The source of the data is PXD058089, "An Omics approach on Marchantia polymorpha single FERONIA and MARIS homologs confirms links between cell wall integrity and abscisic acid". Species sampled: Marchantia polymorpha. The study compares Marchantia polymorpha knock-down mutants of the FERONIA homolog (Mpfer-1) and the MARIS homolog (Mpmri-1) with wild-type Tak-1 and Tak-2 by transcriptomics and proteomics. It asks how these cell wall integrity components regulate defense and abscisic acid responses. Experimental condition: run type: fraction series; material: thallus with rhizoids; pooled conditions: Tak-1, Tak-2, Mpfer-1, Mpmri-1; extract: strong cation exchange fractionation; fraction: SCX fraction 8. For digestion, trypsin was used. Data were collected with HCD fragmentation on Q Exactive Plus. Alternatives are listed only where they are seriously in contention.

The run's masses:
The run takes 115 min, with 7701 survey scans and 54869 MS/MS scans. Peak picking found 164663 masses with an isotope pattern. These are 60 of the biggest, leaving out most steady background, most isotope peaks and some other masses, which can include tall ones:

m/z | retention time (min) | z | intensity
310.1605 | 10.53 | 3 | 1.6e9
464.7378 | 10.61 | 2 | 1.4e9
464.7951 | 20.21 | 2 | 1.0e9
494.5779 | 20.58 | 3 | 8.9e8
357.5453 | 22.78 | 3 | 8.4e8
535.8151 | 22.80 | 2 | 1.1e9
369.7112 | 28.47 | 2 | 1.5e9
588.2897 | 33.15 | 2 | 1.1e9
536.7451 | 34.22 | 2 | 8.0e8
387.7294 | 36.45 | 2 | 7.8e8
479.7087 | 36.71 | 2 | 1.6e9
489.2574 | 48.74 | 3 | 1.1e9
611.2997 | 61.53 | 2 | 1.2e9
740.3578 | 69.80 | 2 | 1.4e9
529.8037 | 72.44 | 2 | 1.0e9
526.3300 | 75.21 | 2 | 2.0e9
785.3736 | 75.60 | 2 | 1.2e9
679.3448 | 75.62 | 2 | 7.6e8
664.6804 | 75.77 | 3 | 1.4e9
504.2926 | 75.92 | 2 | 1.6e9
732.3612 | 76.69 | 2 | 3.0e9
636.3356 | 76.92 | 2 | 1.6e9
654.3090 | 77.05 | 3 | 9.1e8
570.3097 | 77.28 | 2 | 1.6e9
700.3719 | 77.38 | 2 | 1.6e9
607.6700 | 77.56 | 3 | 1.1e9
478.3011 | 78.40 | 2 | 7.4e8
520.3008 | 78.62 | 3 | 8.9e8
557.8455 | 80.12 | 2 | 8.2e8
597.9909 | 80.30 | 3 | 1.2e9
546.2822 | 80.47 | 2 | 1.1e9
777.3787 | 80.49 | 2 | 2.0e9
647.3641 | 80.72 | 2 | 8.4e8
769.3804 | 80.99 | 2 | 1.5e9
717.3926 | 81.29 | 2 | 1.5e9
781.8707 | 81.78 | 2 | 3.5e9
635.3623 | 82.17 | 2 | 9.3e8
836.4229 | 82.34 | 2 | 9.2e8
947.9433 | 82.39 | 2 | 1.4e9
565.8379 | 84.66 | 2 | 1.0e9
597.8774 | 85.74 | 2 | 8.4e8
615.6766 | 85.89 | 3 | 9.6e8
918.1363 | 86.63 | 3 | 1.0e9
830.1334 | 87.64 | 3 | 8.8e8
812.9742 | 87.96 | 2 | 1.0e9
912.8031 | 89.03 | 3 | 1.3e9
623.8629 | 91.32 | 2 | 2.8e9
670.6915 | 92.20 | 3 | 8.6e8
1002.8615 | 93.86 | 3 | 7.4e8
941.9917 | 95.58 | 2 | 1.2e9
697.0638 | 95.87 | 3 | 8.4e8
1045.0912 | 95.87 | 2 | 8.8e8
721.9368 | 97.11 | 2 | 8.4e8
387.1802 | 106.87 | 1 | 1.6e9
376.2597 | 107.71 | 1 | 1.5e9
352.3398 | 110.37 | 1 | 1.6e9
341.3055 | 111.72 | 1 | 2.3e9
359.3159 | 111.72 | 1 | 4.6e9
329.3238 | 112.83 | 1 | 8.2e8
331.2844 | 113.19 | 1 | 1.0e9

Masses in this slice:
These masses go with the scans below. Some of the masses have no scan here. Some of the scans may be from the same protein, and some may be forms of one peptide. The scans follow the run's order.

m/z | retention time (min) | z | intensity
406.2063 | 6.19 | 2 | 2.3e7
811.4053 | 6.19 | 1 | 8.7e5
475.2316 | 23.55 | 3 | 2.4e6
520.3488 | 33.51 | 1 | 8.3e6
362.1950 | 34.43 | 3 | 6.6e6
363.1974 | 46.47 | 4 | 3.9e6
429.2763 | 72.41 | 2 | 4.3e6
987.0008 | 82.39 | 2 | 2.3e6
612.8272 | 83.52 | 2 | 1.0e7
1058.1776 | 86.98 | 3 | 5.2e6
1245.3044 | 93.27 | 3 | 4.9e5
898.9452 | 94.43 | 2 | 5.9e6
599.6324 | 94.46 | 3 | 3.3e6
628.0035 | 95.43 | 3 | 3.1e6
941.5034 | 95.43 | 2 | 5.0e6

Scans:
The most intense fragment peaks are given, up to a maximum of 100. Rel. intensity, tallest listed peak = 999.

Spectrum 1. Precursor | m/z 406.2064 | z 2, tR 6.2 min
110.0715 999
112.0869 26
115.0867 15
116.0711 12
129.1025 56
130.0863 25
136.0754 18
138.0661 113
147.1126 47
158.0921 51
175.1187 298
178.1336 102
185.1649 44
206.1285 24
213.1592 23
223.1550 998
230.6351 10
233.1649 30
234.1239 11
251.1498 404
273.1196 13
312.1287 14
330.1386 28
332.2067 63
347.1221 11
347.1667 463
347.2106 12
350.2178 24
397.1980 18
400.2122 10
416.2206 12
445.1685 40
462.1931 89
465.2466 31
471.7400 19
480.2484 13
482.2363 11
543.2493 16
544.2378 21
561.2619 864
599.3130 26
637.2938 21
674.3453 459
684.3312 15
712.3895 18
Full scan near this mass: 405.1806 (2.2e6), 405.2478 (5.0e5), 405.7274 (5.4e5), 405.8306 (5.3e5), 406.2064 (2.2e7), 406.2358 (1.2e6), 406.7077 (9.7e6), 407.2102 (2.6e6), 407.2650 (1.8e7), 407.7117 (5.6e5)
Rank 1: HIVDGDR
P(correct): 99%
Protein: CBM20 domain-containing protein (AXG93_2318s1400, A0A176VPQ0)
Identified fragments: imm H 110.0715; imm R-NH3 112.0869; y1-NH3 158.0921; y1 175.1187; IV-CO internal 185.1649; IV internal 213.1592; a2 223.1550; b2 251.1498; y2-NH3 273.1196; y3-NH3 330.1386; b3-H2O 332.2067; y3 347.1667; b3 350.2178; precursor-H2O++ 397.1980; y4-NH3 445.1685; y4 462.1931; b4 465.2466; y5-H2O 543.2493; y5-NH3 544.2378; y5 561.2619; b6 637.2938; y6 674.3453

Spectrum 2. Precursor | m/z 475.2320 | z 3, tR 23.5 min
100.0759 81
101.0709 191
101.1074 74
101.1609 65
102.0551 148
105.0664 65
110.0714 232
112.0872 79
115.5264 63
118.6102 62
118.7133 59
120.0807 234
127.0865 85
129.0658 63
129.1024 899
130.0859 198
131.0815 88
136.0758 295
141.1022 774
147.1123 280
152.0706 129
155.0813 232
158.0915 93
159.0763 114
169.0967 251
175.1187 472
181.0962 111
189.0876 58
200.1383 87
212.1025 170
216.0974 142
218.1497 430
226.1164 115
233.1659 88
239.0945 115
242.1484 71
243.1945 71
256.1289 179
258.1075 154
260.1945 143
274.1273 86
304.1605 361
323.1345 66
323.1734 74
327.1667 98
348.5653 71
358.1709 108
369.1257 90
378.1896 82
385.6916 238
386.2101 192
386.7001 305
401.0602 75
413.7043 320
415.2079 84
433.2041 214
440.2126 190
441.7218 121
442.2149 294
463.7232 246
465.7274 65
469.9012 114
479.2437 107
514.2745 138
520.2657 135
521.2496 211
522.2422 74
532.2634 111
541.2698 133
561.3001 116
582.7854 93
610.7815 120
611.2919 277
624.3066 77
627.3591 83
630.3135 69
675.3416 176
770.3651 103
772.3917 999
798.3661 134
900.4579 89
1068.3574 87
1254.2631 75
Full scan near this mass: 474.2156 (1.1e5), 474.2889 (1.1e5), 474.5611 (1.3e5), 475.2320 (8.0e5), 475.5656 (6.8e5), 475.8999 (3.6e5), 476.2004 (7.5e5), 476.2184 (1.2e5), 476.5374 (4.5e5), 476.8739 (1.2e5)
Rank 1: not identified

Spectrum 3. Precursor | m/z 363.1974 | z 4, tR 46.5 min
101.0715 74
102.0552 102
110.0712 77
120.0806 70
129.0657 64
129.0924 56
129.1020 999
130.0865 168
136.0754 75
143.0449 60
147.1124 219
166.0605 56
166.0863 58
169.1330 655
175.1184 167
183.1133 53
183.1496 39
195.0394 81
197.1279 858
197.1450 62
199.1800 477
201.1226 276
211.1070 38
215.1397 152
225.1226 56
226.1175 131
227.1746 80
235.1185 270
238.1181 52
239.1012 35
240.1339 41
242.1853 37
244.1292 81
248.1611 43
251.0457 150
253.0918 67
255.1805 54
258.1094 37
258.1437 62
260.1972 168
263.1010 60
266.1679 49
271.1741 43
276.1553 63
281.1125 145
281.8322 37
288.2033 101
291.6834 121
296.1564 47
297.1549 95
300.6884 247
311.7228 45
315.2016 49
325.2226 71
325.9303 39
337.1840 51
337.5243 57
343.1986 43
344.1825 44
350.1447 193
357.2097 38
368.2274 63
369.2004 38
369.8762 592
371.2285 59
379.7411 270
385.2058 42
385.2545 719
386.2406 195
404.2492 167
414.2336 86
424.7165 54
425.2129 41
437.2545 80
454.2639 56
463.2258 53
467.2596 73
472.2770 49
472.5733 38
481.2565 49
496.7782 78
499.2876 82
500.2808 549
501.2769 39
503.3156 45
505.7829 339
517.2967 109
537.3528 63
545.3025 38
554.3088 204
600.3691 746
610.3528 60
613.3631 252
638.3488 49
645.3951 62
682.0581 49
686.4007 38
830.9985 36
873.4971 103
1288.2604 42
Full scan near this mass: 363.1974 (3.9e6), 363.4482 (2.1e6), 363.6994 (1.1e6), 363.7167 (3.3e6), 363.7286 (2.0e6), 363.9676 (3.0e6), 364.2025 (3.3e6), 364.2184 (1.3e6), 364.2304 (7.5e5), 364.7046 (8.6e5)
Rank 1: NDIPHDLKQEIK
P(correct): 99%
Protein: CBM20 domain-containing protein (AXG93_2318s1400, A0A176VPQ0)
Identified fragments: imm Q 101.0715; imm E 102.0552; imm H 110.0712; y1-H2O 129.1020; y1-NH3 130.0865; y1 147.1124; y2-H2O 242.1853; y2 260.1972; y8+++ 337.5243; PHD internal 350.1447; DLK internal 357.2097; y9+++ 369.8762; y3-H2O 371.2285; y6++ 379.7411; y7++ 437.2545; DIPH internal 463.2258; y8-H2O++ 496.7782; y4-H2O 499.2876; y8++ 505.7829; y4 517.2967; y9-H2O++ 545.3025; y9++ 554.3088; y5 645.3951; y7 873.4971

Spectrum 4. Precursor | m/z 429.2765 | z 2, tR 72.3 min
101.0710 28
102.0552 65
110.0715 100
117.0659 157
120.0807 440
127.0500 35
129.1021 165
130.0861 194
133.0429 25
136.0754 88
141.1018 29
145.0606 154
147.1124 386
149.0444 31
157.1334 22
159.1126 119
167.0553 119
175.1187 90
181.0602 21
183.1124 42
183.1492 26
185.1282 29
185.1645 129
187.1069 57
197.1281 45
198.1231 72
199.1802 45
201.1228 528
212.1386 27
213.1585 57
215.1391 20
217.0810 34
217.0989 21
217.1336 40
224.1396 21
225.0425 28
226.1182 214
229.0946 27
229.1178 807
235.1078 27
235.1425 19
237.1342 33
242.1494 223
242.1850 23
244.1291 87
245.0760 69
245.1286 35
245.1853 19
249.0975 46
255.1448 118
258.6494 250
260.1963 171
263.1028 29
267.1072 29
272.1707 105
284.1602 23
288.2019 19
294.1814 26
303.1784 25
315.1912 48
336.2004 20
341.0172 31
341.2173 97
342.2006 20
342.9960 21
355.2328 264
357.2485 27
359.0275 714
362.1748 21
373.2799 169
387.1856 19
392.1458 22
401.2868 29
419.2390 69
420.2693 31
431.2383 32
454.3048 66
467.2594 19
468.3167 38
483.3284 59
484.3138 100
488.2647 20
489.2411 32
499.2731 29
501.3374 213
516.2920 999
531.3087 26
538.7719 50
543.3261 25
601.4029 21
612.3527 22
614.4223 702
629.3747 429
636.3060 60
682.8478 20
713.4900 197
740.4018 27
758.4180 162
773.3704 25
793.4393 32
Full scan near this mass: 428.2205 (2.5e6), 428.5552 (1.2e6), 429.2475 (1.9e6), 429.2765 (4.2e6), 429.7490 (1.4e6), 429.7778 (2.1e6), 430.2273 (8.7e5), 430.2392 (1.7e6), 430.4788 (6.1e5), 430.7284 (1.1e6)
Rank 1: GSVLQLIK
P(correct): 99%
Protein: CBM20 domain-containing protein (AXG93_2318s1400, A0A176VPQ0)
Identified fragments: imm Q 101.0710; a2 117.0659; b2-H2O 127.0500; y1-H2O 129.1021; y1-NH3 130.0861; b2 145.0606; y1 147.1124; b3-H2O 226.1182; y2-H2O 242.1850; b3 244.1291; y2 260.1963; VLQ internal 341.2173; LQL internal 355.2328; y6++ 357.2485; y3 373.2799; precursor-H2O++ 420.2693; VLQL internal 454.3048; b5-H2O 467.2594; LQLI internal 468.3167; y4-H2O 483.3284; y4-NH3 484.3138; y4 501.3374; y5 614.4223; y6 713.4900

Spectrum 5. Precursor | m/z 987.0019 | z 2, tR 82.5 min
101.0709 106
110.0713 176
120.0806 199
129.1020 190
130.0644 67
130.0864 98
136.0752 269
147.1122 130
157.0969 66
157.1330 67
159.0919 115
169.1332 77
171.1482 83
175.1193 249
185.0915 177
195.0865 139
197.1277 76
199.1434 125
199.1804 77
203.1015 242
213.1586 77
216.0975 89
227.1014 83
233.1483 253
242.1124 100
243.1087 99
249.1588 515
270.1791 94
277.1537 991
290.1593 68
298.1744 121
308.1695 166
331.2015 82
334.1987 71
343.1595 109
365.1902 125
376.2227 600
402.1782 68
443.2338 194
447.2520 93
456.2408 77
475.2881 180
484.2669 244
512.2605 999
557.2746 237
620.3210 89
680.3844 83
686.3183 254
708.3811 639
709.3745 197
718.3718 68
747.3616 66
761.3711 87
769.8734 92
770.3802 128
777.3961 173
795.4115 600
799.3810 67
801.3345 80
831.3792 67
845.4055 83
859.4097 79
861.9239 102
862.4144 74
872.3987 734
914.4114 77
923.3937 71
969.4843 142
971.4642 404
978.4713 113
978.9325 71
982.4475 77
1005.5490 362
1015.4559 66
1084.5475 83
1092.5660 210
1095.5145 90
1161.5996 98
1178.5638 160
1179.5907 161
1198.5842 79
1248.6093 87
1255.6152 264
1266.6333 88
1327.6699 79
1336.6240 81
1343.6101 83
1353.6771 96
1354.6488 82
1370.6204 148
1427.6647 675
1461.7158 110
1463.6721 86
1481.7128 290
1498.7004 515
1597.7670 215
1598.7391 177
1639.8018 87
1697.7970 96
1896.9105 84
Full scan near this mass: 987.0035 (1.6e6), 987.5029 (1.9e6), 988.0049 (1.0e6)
Rank 1: YIVVAGDGNLVWENGPNR
P(correct): 99%
Protein: CBM20 domain-containing protein (AXG93_2318s1400, A0A176VPQ0)
Identified fragments: imm Y 136.0752; imm W 159.0919; y1 175.1193; a2 249.1588; VVA internal 270.1791; b2 277.1537; VAGD internal 343.1595; b3 376.2227; y4 443.2338; b4 475.2881; y5 557.2746; y6 686.3183; b7 718.3718; y15++ 799.3810; y7 872.3987; y8 971.4642; precursor-NH3++ 978.4713; y9 1084.5475; y10 1198.5842; y11 1255.6152; y12 1370.6204; y13 1427.6647; y14 1498.7004; y15 1597.7670

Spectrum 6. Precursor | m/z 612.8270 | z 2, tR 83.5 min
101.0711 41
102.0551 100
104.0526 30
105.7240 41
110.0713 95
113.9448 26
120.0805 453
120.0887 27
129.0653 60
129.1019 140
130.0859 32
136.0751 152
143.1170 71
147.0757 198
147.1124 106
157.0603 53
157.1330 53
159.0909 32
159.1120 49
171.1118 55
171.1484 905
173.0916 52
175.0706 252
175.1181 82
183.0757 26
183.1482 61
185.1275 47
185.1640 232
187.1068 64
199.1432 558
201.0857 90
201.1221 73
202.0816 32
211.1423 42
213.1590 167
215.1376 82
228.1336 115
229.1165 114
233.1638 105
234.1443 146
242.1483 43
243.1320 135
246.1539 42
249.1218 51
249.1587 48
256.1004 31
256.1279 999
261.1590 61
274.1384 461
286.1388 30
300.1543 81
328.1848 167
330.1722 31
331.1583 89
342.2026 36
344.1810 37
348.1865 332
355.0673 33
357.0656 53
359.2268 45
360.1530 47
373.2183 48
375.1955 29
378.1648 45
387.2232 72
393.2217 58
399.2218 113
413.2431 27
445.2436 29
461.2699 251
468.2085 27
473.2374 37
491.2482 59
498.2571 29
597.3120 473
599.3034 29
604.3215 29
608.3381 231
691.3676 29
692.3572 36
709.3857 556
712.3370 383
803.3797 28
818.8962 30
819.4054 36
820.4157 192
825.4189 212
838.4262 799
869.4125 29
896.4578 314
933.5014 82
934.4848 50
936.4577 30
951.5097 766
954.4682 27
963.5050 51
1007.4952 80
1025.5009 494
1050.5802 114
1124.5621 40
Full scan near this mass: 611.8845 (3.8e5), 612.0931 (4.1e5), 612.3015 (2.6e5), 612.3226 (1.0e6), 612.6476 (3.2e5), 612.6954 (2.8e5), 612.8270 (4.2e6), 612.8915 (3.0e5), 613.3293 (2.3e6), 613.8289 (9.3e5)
Rank 1: SSVLETFLNSK
P(correct): 99%
Protein: CBM20 domain-containing protein (AXG93_2318s1400, A0A176VPQ0)
Identified fragments: imm E 102.0551; imm F 120.0805; y1-H2O 129.1019; y1-NH3 130.0859; a2 147.0757; y1 147.1124; b2-H2O 157.0603; SV-CO internal 159.1120; b2 175.0706; VL-CO internal 185.1640; SV internal 187.1068; NS internal 202.0816; VL internal 213.1590; LE-CO internal 215.1376; LN internal 228.1336; FL-CO internal 233.1638; y2 234.1443; LE internal 243.1320; TF internal 249.1218; b3-H2O 256.1279; FL internal 261.1590; b3 274.1384; y3-H2O 330.1722; y3-NH3 331.1583; VLE internal 342.2026; LET internal 344.1810; y3 348.1865; a4 359.2268; ETF-H2O internal 360.1530; ETF internal 378.1648; b4 387.2232; y4 461.2699; LETF internal 491.2482; b5-H2O 498.2571; b6-H2O 599.3034; y5 608.3381; y6-NH3 692.3572; y6 709.3857; y7-H2O 820.4157; y7 838.4262; y8-H2O 933.5014; y8-NH3 934.4848; y8 951.5097; y9 1050.5802

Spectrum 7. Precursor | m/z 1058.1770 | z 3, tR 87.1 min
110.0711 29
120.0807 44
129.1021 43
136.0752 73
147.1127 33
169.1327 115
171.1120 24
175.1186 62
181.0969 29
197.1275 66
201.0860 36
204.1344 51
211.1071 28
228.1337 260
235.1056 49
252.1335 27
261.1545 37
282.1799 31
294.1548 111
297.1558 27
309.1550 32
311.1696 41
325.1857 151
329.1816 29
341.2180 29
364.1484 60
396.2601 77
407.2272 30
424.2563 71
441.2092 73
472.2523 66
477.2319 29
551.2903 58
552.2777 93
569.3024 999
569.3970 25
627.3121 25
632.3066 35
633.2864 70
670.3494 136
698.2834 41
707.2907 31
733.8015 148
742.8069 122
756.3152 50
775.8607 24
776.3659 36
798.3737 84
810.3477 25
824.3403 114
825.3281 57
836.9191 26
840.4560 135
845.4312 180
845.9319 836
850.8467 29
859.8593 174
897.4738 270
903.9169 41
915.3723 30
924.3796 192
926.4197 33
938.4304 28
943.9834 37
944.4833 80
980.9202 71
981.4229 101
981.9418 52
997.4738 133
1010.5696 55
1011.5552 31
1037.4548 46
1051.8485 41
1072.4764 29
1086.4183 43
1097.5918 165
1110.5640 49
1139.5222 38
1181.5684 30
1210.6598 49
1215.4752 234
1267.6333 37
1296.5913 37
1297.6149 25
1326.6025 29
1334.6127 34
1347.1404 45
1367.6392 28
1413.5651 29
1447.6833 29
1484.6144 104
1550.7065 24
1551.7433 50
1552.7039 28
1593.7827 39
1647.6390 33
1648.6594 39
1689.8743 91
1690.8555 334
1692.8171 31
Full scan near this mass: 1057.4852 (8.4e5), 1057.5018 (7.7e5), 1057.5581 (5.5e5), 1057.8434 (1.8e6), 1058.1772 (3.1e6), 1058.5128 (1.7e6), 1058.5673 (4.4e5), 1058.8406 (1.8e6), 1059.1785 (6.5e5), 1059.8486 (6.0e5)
Rank 1: unidentified

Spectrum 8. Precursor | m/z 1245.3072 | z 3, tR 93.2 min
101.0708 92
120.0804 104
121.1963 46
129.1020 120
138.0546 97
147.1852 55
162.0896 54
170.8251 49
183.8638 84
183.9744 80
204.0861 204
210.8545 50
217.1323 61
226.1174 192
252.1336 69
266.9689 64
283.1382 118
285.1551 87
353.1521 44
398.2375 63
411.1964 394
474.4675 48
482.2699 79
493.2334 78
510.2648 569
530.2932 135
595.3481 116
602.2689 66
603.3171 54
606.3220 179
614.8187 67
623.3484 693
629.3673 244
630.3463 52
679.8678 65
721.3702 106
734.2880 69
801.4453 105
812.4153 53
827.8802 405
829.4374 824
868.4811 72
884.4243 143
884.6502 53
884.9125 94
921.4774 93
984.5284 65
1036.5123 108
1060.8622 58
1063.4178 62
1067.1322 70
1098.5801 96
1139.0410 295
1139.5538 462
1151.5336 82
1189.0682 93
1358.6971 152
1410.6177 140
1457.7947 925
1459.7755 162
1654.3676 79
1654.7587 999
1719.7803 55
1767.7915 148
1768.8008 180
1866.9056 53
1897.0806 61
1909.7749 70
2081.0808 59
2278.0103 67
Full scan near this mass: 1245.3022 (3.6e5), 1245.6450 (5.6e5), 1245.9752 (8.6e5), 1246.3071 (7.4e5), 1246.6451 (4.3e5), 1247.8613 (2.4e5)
Rank 1: KVTSEQGVPATFLVPQGQVIPFGAMDDSIESSGLTK
P(correct): 90%
Protein: CBM20 domain-containing protein (AXG93_2318s1400, A0A176VPQ0)
Identified fragments: imm Q 101.0708; imm F 120.0804; y1-H2O 129.1020; PQ internal 226.1174; PQG internal 283.1382; QGV internal 285.1551; b4-H2O 398.2375; PQGQ internal 411.1964; PQGQV internal 510.2648; PATFL internal 530.2932; b12-NH3++ 614.8187; PQGQVI internal 623.3484; PATFLV internal 629.3673; b13++ 679.8678; y7 721.3702; a8 801.4453; b8-NH3 812.4153; y16++ 827.8802; b8 829.4374; y17++ 884.4243; y9 921.4774; y10 1036.5123; b11 1098.5801; y22++ 1139.0410; y11 1151.5336; b14 1457.7947; y16 1654.7587; y18 1866.9056

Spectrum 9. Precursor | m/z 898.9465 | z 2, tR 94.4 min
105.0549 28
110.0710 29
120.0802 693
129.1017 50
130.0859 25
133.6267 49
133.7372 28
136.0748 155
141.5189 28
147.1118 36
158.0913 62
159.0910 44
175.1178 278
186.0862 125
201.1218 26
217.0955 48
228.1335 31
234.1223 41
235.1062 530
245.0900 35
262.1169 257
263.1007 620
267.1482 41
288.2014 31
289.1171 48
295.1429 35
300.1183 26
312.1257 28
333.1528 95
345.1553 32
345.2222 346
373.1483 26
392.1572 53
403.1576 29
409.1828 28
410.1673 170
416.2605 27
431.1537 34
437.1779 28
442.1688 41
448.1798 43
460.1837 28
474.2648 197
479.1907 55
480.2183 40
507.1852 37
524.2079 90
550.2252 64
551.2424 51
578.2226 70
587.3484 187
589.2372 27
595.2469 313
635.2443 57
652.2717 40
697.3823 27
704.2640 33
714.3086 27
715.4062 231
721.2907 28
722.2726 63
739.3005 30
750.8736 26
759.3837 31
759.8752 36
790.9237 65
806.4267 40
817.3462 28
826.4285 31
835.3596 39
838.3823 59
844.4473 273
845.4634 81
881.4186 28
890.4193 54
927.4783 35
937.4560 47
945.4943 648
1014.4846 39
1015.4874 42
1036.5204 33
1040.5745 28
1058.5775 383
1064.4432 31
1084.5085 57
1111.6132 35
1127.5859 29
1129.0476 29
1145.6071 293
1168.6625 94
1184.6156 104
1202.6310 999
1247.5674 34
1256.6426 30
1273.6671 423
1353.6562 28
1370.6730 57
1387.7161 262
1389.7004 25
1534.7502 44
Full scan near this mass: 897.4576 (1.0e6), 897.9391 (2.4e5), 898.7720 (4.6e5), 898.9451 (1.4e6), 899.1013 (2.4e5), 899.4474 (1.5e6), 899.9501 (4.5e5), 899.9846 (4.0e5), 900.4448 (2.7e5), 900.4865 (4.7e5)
Rank 1: DFFNAGSLTEQLEGLR
P(correct): 99%
Protein: CBM20 domain-containing protein (AXG93_2318s1400, A0A176VPQ0)
Identified fragments: imm F 120.0802; y1-NH3 158.0913; y1 175.1178; NA internal 186.0862; SL internal 201.1218; FN-CO internal 234.1223; a2 235.1062; b2-H2O 245.0900; FN internal 262.1169; b2 263.1007; FF-CO internal 267.1482; y2 288.2014; FF internal 295.1429; FNA internal 333.1528; y3 345.2222; b3-H2O 392.1572; FFN internal 409.1828; b3 410.1673; y4 474.2648; FFNA internal 480.2183; b4-NH3 507.1852; b4 524.2079; b5-NH3 578.2226; y5 587.3484; b5 595.2469; b6-NH3 635.2443; b6 652.2717; y6 715.4062; b7-H2O 721.2907; b7-NH3 722.2726; b7 739.3005; y14-NH3++ 759.3837; b8-NH3 835.3596; y7 844.4473; precursor-NH3++ 890.4193; y8-H2O 927.4783; y8 945.4943; y9-H2O 1040.5745; y9 1058.5775; y10 1145.6071; y11-H2O 1184.6156; y11 1202.6310; y12-NH3 1256.6426; y12 1273.6671; y13-NH3 1370.6730; y13 1387.7161

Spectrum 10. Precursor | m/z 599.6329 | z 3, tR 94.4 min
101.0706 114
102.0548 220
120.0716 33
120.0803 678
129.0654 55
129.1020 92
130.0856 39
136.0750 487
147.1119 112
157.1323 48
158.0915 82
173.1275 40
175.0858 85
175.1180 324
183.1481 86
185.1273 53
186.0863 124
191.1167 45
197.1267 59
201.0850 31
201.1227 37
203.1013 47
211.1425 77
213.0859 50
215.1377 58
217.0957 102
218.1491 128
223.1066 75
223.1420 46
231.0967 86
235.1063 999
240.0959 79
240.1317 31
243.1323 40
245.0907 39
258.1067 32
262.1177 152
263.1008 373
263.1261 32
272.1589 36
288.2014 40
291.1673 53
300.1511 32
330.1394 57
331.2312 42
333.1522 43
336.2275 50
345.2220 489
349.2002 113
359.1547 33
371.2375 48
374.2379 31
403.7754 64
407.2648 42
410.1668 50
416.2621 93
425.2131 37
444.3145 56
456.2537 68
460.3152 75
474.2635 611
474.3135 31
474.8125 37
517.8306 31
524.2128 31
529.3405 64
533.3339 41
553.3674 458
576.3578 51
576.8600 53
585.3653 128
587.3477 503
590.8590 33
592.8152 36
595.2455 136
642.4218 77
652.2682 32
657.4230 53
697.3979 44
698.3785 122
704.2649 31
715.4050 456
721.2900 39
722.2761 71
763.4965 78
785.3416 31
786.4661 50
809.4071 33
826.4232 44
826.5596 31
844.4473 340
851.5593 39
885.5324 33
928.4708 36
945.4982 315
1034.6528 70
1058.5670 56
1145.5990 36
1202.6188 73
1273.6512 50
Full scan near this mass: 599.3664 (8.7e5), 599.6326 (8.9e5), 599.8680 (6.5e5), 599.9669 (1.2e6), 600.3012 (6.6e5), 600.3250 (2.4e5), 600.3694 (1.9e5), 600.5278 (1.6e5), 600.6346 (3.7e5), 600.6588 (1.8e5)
The same neutral mass as scan 9, at another charge and at about the same time. Shared peaks include scan 9's y4, y5, y6, y7, y8, y9, y10 and y11.
Rank 1: DFFNAGSLTEQLEGLR
P(correct): 99%
Protein: CBM20 domain-containing protein (AXG93_2318s1400, A0A176VPQ0)
Identified fragments: imm Q 101.0706; imm E 102.0548; imm F 120.0803; AG internal 129.0654; y1-NH3 158.0915; SL-CO internal 173.1275; y1 175.1180; NA internal 186.0863; LT-H2O internal 197.1267; SL internal 201.1227; TE-CO internal 203.1013; TE-H2O internal 213.0859; LT internal 215.1377; TE internal 231.0967; a2 235.1063; EQ-H2O internal 240.0959; LE internal 243.1323; b2-H2O 245.0907; EQ internal 258.1067; FN internal 262.1177; b2 263.1008; y2 288.2014; LEG internal 300.1511; NAGS internal 330.1394; FNA internal 333.1522; y3 345.2220; y6-H2O++ 349.2002; TEQ internal 359.1547; b3 410.1668; y4-H2O 456.2537; y4 474.2635; b4 524.2128; y5 587.3477; y11-H2O++ 592.8152; b5 595.2455; b6 652.2682; y6-H2O 697.3979; y6-NH3 698.3785; y6 715.4050; b7-H2O 721.2900; b7-NH3 722.2761; y7 844.4473; y8-NH3 928.4708; y8 945.4982; y9 1058.5670; y10 1145.5990; y11 1202.6188
Probable second peptide in the scan: FAPDSIGPEVEGLIGGLK [z=3] - y1 147.1119; y4 374.2379; y7 657.4230; y8 786.4661; y9 885.5324

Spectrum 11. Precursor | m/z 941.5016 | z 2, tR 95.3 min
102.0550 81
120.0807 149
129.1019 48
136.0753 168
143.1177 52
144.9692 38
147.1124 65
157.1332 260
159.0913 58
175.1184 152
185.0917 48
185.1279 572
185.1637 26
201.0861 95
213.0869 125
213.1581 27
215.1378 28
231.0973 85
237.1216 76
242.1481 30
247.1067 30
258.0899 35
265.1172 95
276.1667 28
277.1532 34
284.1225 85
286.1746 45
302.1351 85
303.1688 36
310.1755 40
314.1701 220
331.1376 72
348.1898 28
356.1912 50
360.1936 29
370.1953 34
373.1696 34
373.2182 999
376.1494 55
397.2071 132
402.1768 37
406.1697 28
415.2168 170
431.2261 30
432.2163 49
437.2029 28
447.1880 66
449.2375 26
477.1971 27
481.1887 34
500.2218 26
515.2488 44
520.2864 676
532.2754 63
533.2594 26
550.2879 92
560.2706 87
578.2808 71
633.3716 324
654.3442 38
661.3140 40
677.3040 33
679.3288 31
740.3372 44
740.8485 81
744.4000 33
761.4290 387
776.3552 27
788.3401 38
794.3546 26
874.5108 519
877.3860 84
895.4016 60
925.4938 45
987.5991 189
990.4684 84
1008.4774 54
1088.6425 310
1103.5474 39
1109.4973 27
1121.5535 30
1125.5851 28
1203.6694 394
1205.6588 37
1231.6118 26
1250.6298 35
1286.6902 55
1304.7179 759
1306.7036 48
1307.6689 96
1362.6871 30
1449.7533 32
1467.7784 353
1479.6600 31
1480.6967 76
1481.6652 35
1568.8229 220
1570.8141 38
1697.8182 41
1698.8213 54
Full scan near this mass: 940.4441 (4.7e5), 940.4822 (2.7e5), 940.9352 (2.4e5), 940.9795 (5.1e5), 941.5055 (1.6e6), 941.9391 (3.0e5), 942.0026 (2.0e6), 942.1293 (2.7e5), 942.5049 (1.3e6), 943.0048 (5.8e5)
Rank 1: LAETYTDTLLQLFPTR
P(correct): 99%
Protein: CBM20 domain-containing protein (AXG93_2318s1400, A0A176VPQ0)
Identified fragments: imm E 102.0550; imm F 120.0807; imm Y 136.0753; a2 157.1332; y1 175.1184; b2 185.1279; AE internal 201.0861; ET-H2O internal 213.0869; TL internal 215.1378; ET internal 231.0973; TY-CO internal 237.1216; LQ internal 242.1481; TY-H2O internal 247.1067; TY internal 265.1172; y2 276.1667; AET-H2O internal 284.1225; a3 286.1746; AET internal 302.1351; b3 314.1701; y3-NH3 356.1912; y3 373.2182; b4-H2O 397.2071; b4 415.2168; TYTD internal 481.1887; y4 520.2864; a5 550.2879; b5-H2O 560.2706; b5 578.2808; y5 633.3716; b6-H2O 661.3140; b6 679.3288; y6-NH3 744.4000; y6 761.4290; b7 794.3546; y7 874.5108; b8-H2O 877.3860; b8 895.4016; y8 987.5991; b9-H2O 990.4684; b9 1008.4774; y9 1088.6425; y10 1203.6694; b11-H2O 1231.6118; y11 1304.7179; y12 1467.7784; y13 1568.8229

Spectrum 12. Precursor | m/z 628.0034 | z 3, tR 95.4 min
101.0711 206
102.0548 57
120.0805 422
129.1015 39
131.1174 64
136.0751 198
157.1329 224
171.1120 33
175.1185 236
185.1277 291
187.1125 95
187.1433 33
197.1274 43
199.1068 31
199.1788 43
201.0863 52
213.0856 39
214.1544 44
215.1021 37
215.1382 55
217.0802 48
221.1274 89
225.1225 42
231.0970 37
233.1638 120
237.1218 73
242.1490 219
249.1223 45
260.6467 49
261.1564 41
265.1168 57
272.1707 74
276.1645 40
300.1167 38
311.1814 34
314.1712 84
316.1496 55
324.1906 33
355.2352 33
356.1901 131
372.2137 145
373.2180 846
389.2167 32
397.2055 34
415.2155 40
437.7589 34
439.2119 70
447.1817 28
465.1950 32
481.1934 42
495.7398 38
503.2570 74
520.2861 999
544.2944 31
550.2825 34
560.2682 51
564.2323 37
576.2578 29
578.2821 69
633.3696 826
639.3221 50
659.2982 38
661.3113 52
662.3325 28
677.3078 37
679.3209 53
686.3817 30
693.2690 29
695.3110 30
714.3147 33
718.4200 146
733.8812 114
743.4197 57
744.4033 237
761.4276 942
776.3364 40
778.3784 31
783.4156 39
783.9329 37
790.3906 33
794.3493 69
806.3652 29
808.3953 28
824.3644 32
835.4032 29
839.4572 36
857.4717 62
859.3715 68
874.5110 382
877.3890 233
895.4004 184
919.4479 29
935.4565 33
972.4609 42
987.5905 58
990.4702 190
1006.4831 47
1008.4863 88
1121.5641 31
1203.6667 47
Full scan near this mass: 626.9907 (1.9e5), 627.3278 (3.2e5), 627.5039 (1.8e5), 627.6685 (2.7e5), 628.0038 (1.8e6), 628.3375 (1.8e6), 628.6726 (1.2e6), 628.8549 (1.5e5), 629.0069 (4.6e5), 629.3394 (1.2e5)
The same neutral mass as scan 11, in a different charge state and at about the same time. Recurring here: that scan's y2, y3, y4, y5, y6, y7, y8 and y10.
Rank 1: LAETYTDTLLQLFPTR
P(correct): 99%
Protein: CBM20 domain-containing protein (AXG93_2318s1400, A0A176VPQ0)
Identified fragments: imm Q 101.0711; imm E 102.0548; imm F 120.0805; imm Y 136.0751; a2 157.1329; PT-CO internal 171.1120; y1 175.1185; b2 185.1277; y3++ 187.1125; TL-CO internal 187.1433; TL-H2O internal 197.1274; PT internal 199.1068; AE internal 201.0863; ET-H2O internal 213.0856; LQ-CO internal 214.1544; TL internal 215.1382; TD internal 217.0802; ET internal 231.0970; LF-CO internal 233.1638; TY-CO internal 237.1218; LQ internal 242.1490; y4++ 260.6467; LF internal 261.1564; TY internal 265.1168; y2 276.1645; b3 314.1712; LLQ internal 355.2352; y3-NH3 356.1901; y6-H2O++ 372.2137; y3 373.2180; QLF internal 389.2167; b4-H2O 397.2055; b4 415.2155; y7++ 437.7589; AETY internal 465.1950; TYTD internal 481.1934; y4-NH3 503.2570; y4 520.2861; a5 550.2825; b5-H2O 560.2682; b5 578.2821; y5 633.3696; b6-H2O 661.3113; b6 679.3209; y6-H2O 743.4197; y6-NH3 744.4033; y6 761.4276; b7-H2O 776.3364; b7 794.3493; y7 874.5110; b8-H2O 877.3890; b8 895.4004; y8 987.5905; b9-H2O 990.4702; b9 1008.4863; b10 1121.5641; y10 1203.6667

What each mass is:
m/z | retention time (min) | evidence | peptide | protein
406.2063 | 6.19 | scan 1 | HIVDGDR | CBM20 domain-containing protein (A0A176VPQ0)
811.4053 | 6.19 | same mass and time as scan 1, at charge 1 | HIVDGDR | CBM20 domain-containing protein (A0A176VPQ0)
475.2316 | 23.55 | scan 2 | not assigned | -
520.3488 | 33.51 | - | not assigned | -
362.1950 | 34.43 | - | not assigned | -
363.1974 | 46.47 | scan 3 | NDIPHDLKQEIK | CBM20 domain-containing protein (A0A176VPQ0)
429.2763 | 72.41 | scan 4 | GSVLQLIK | CBM20 domain-containing protein (A0A176VPQ0)
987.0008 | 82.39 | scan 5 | YIVVAGDGNLVWENGPNR | CBM20 domain-containing protein (A0A176VPQ0)
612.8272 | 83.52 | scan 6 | SSVLETFLNSK | CBM20 domain-containing protein (A0A176VPQ0)
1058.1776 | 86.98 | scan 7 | not assigned | -
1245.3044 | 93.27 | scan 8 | KVTSEQGVPATFLVPQGQVIPFGAMDDSIESSGLTK | CBM20 domain-containing protein (A0A176VPQ0)
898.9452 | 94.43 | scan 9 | DFFNAGSLTEQLEGLR | CBM20 domain-containing protein (A0A176VPQ0)
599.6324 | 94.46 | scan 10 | DFFNAGSLTEQLEGLR | CBM20 domain-containing protein (A0A176VPQ0)
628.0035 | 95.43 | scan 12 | LAETYTDTLLQLFPTR | CBM20 domain-containing protein (A0A176VPQ0)
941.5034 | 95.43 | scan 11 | LAETYTDTLLQLFPTR | CBM20 domain-containing protein (A0A176VPQ0)

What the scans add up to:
- Scans 1, 3, 4, 5, 6, 8, 9, 10, 11 and 12: 8 peptides of CBM20 domain-containing protein (AXG93_2318s1400, A0A176VPQ0). These scans cover residues 152-169, 272-278, 394-405, 455-470, 478-488, 655-670, 871-878 and 903-938 of its 1205 residues.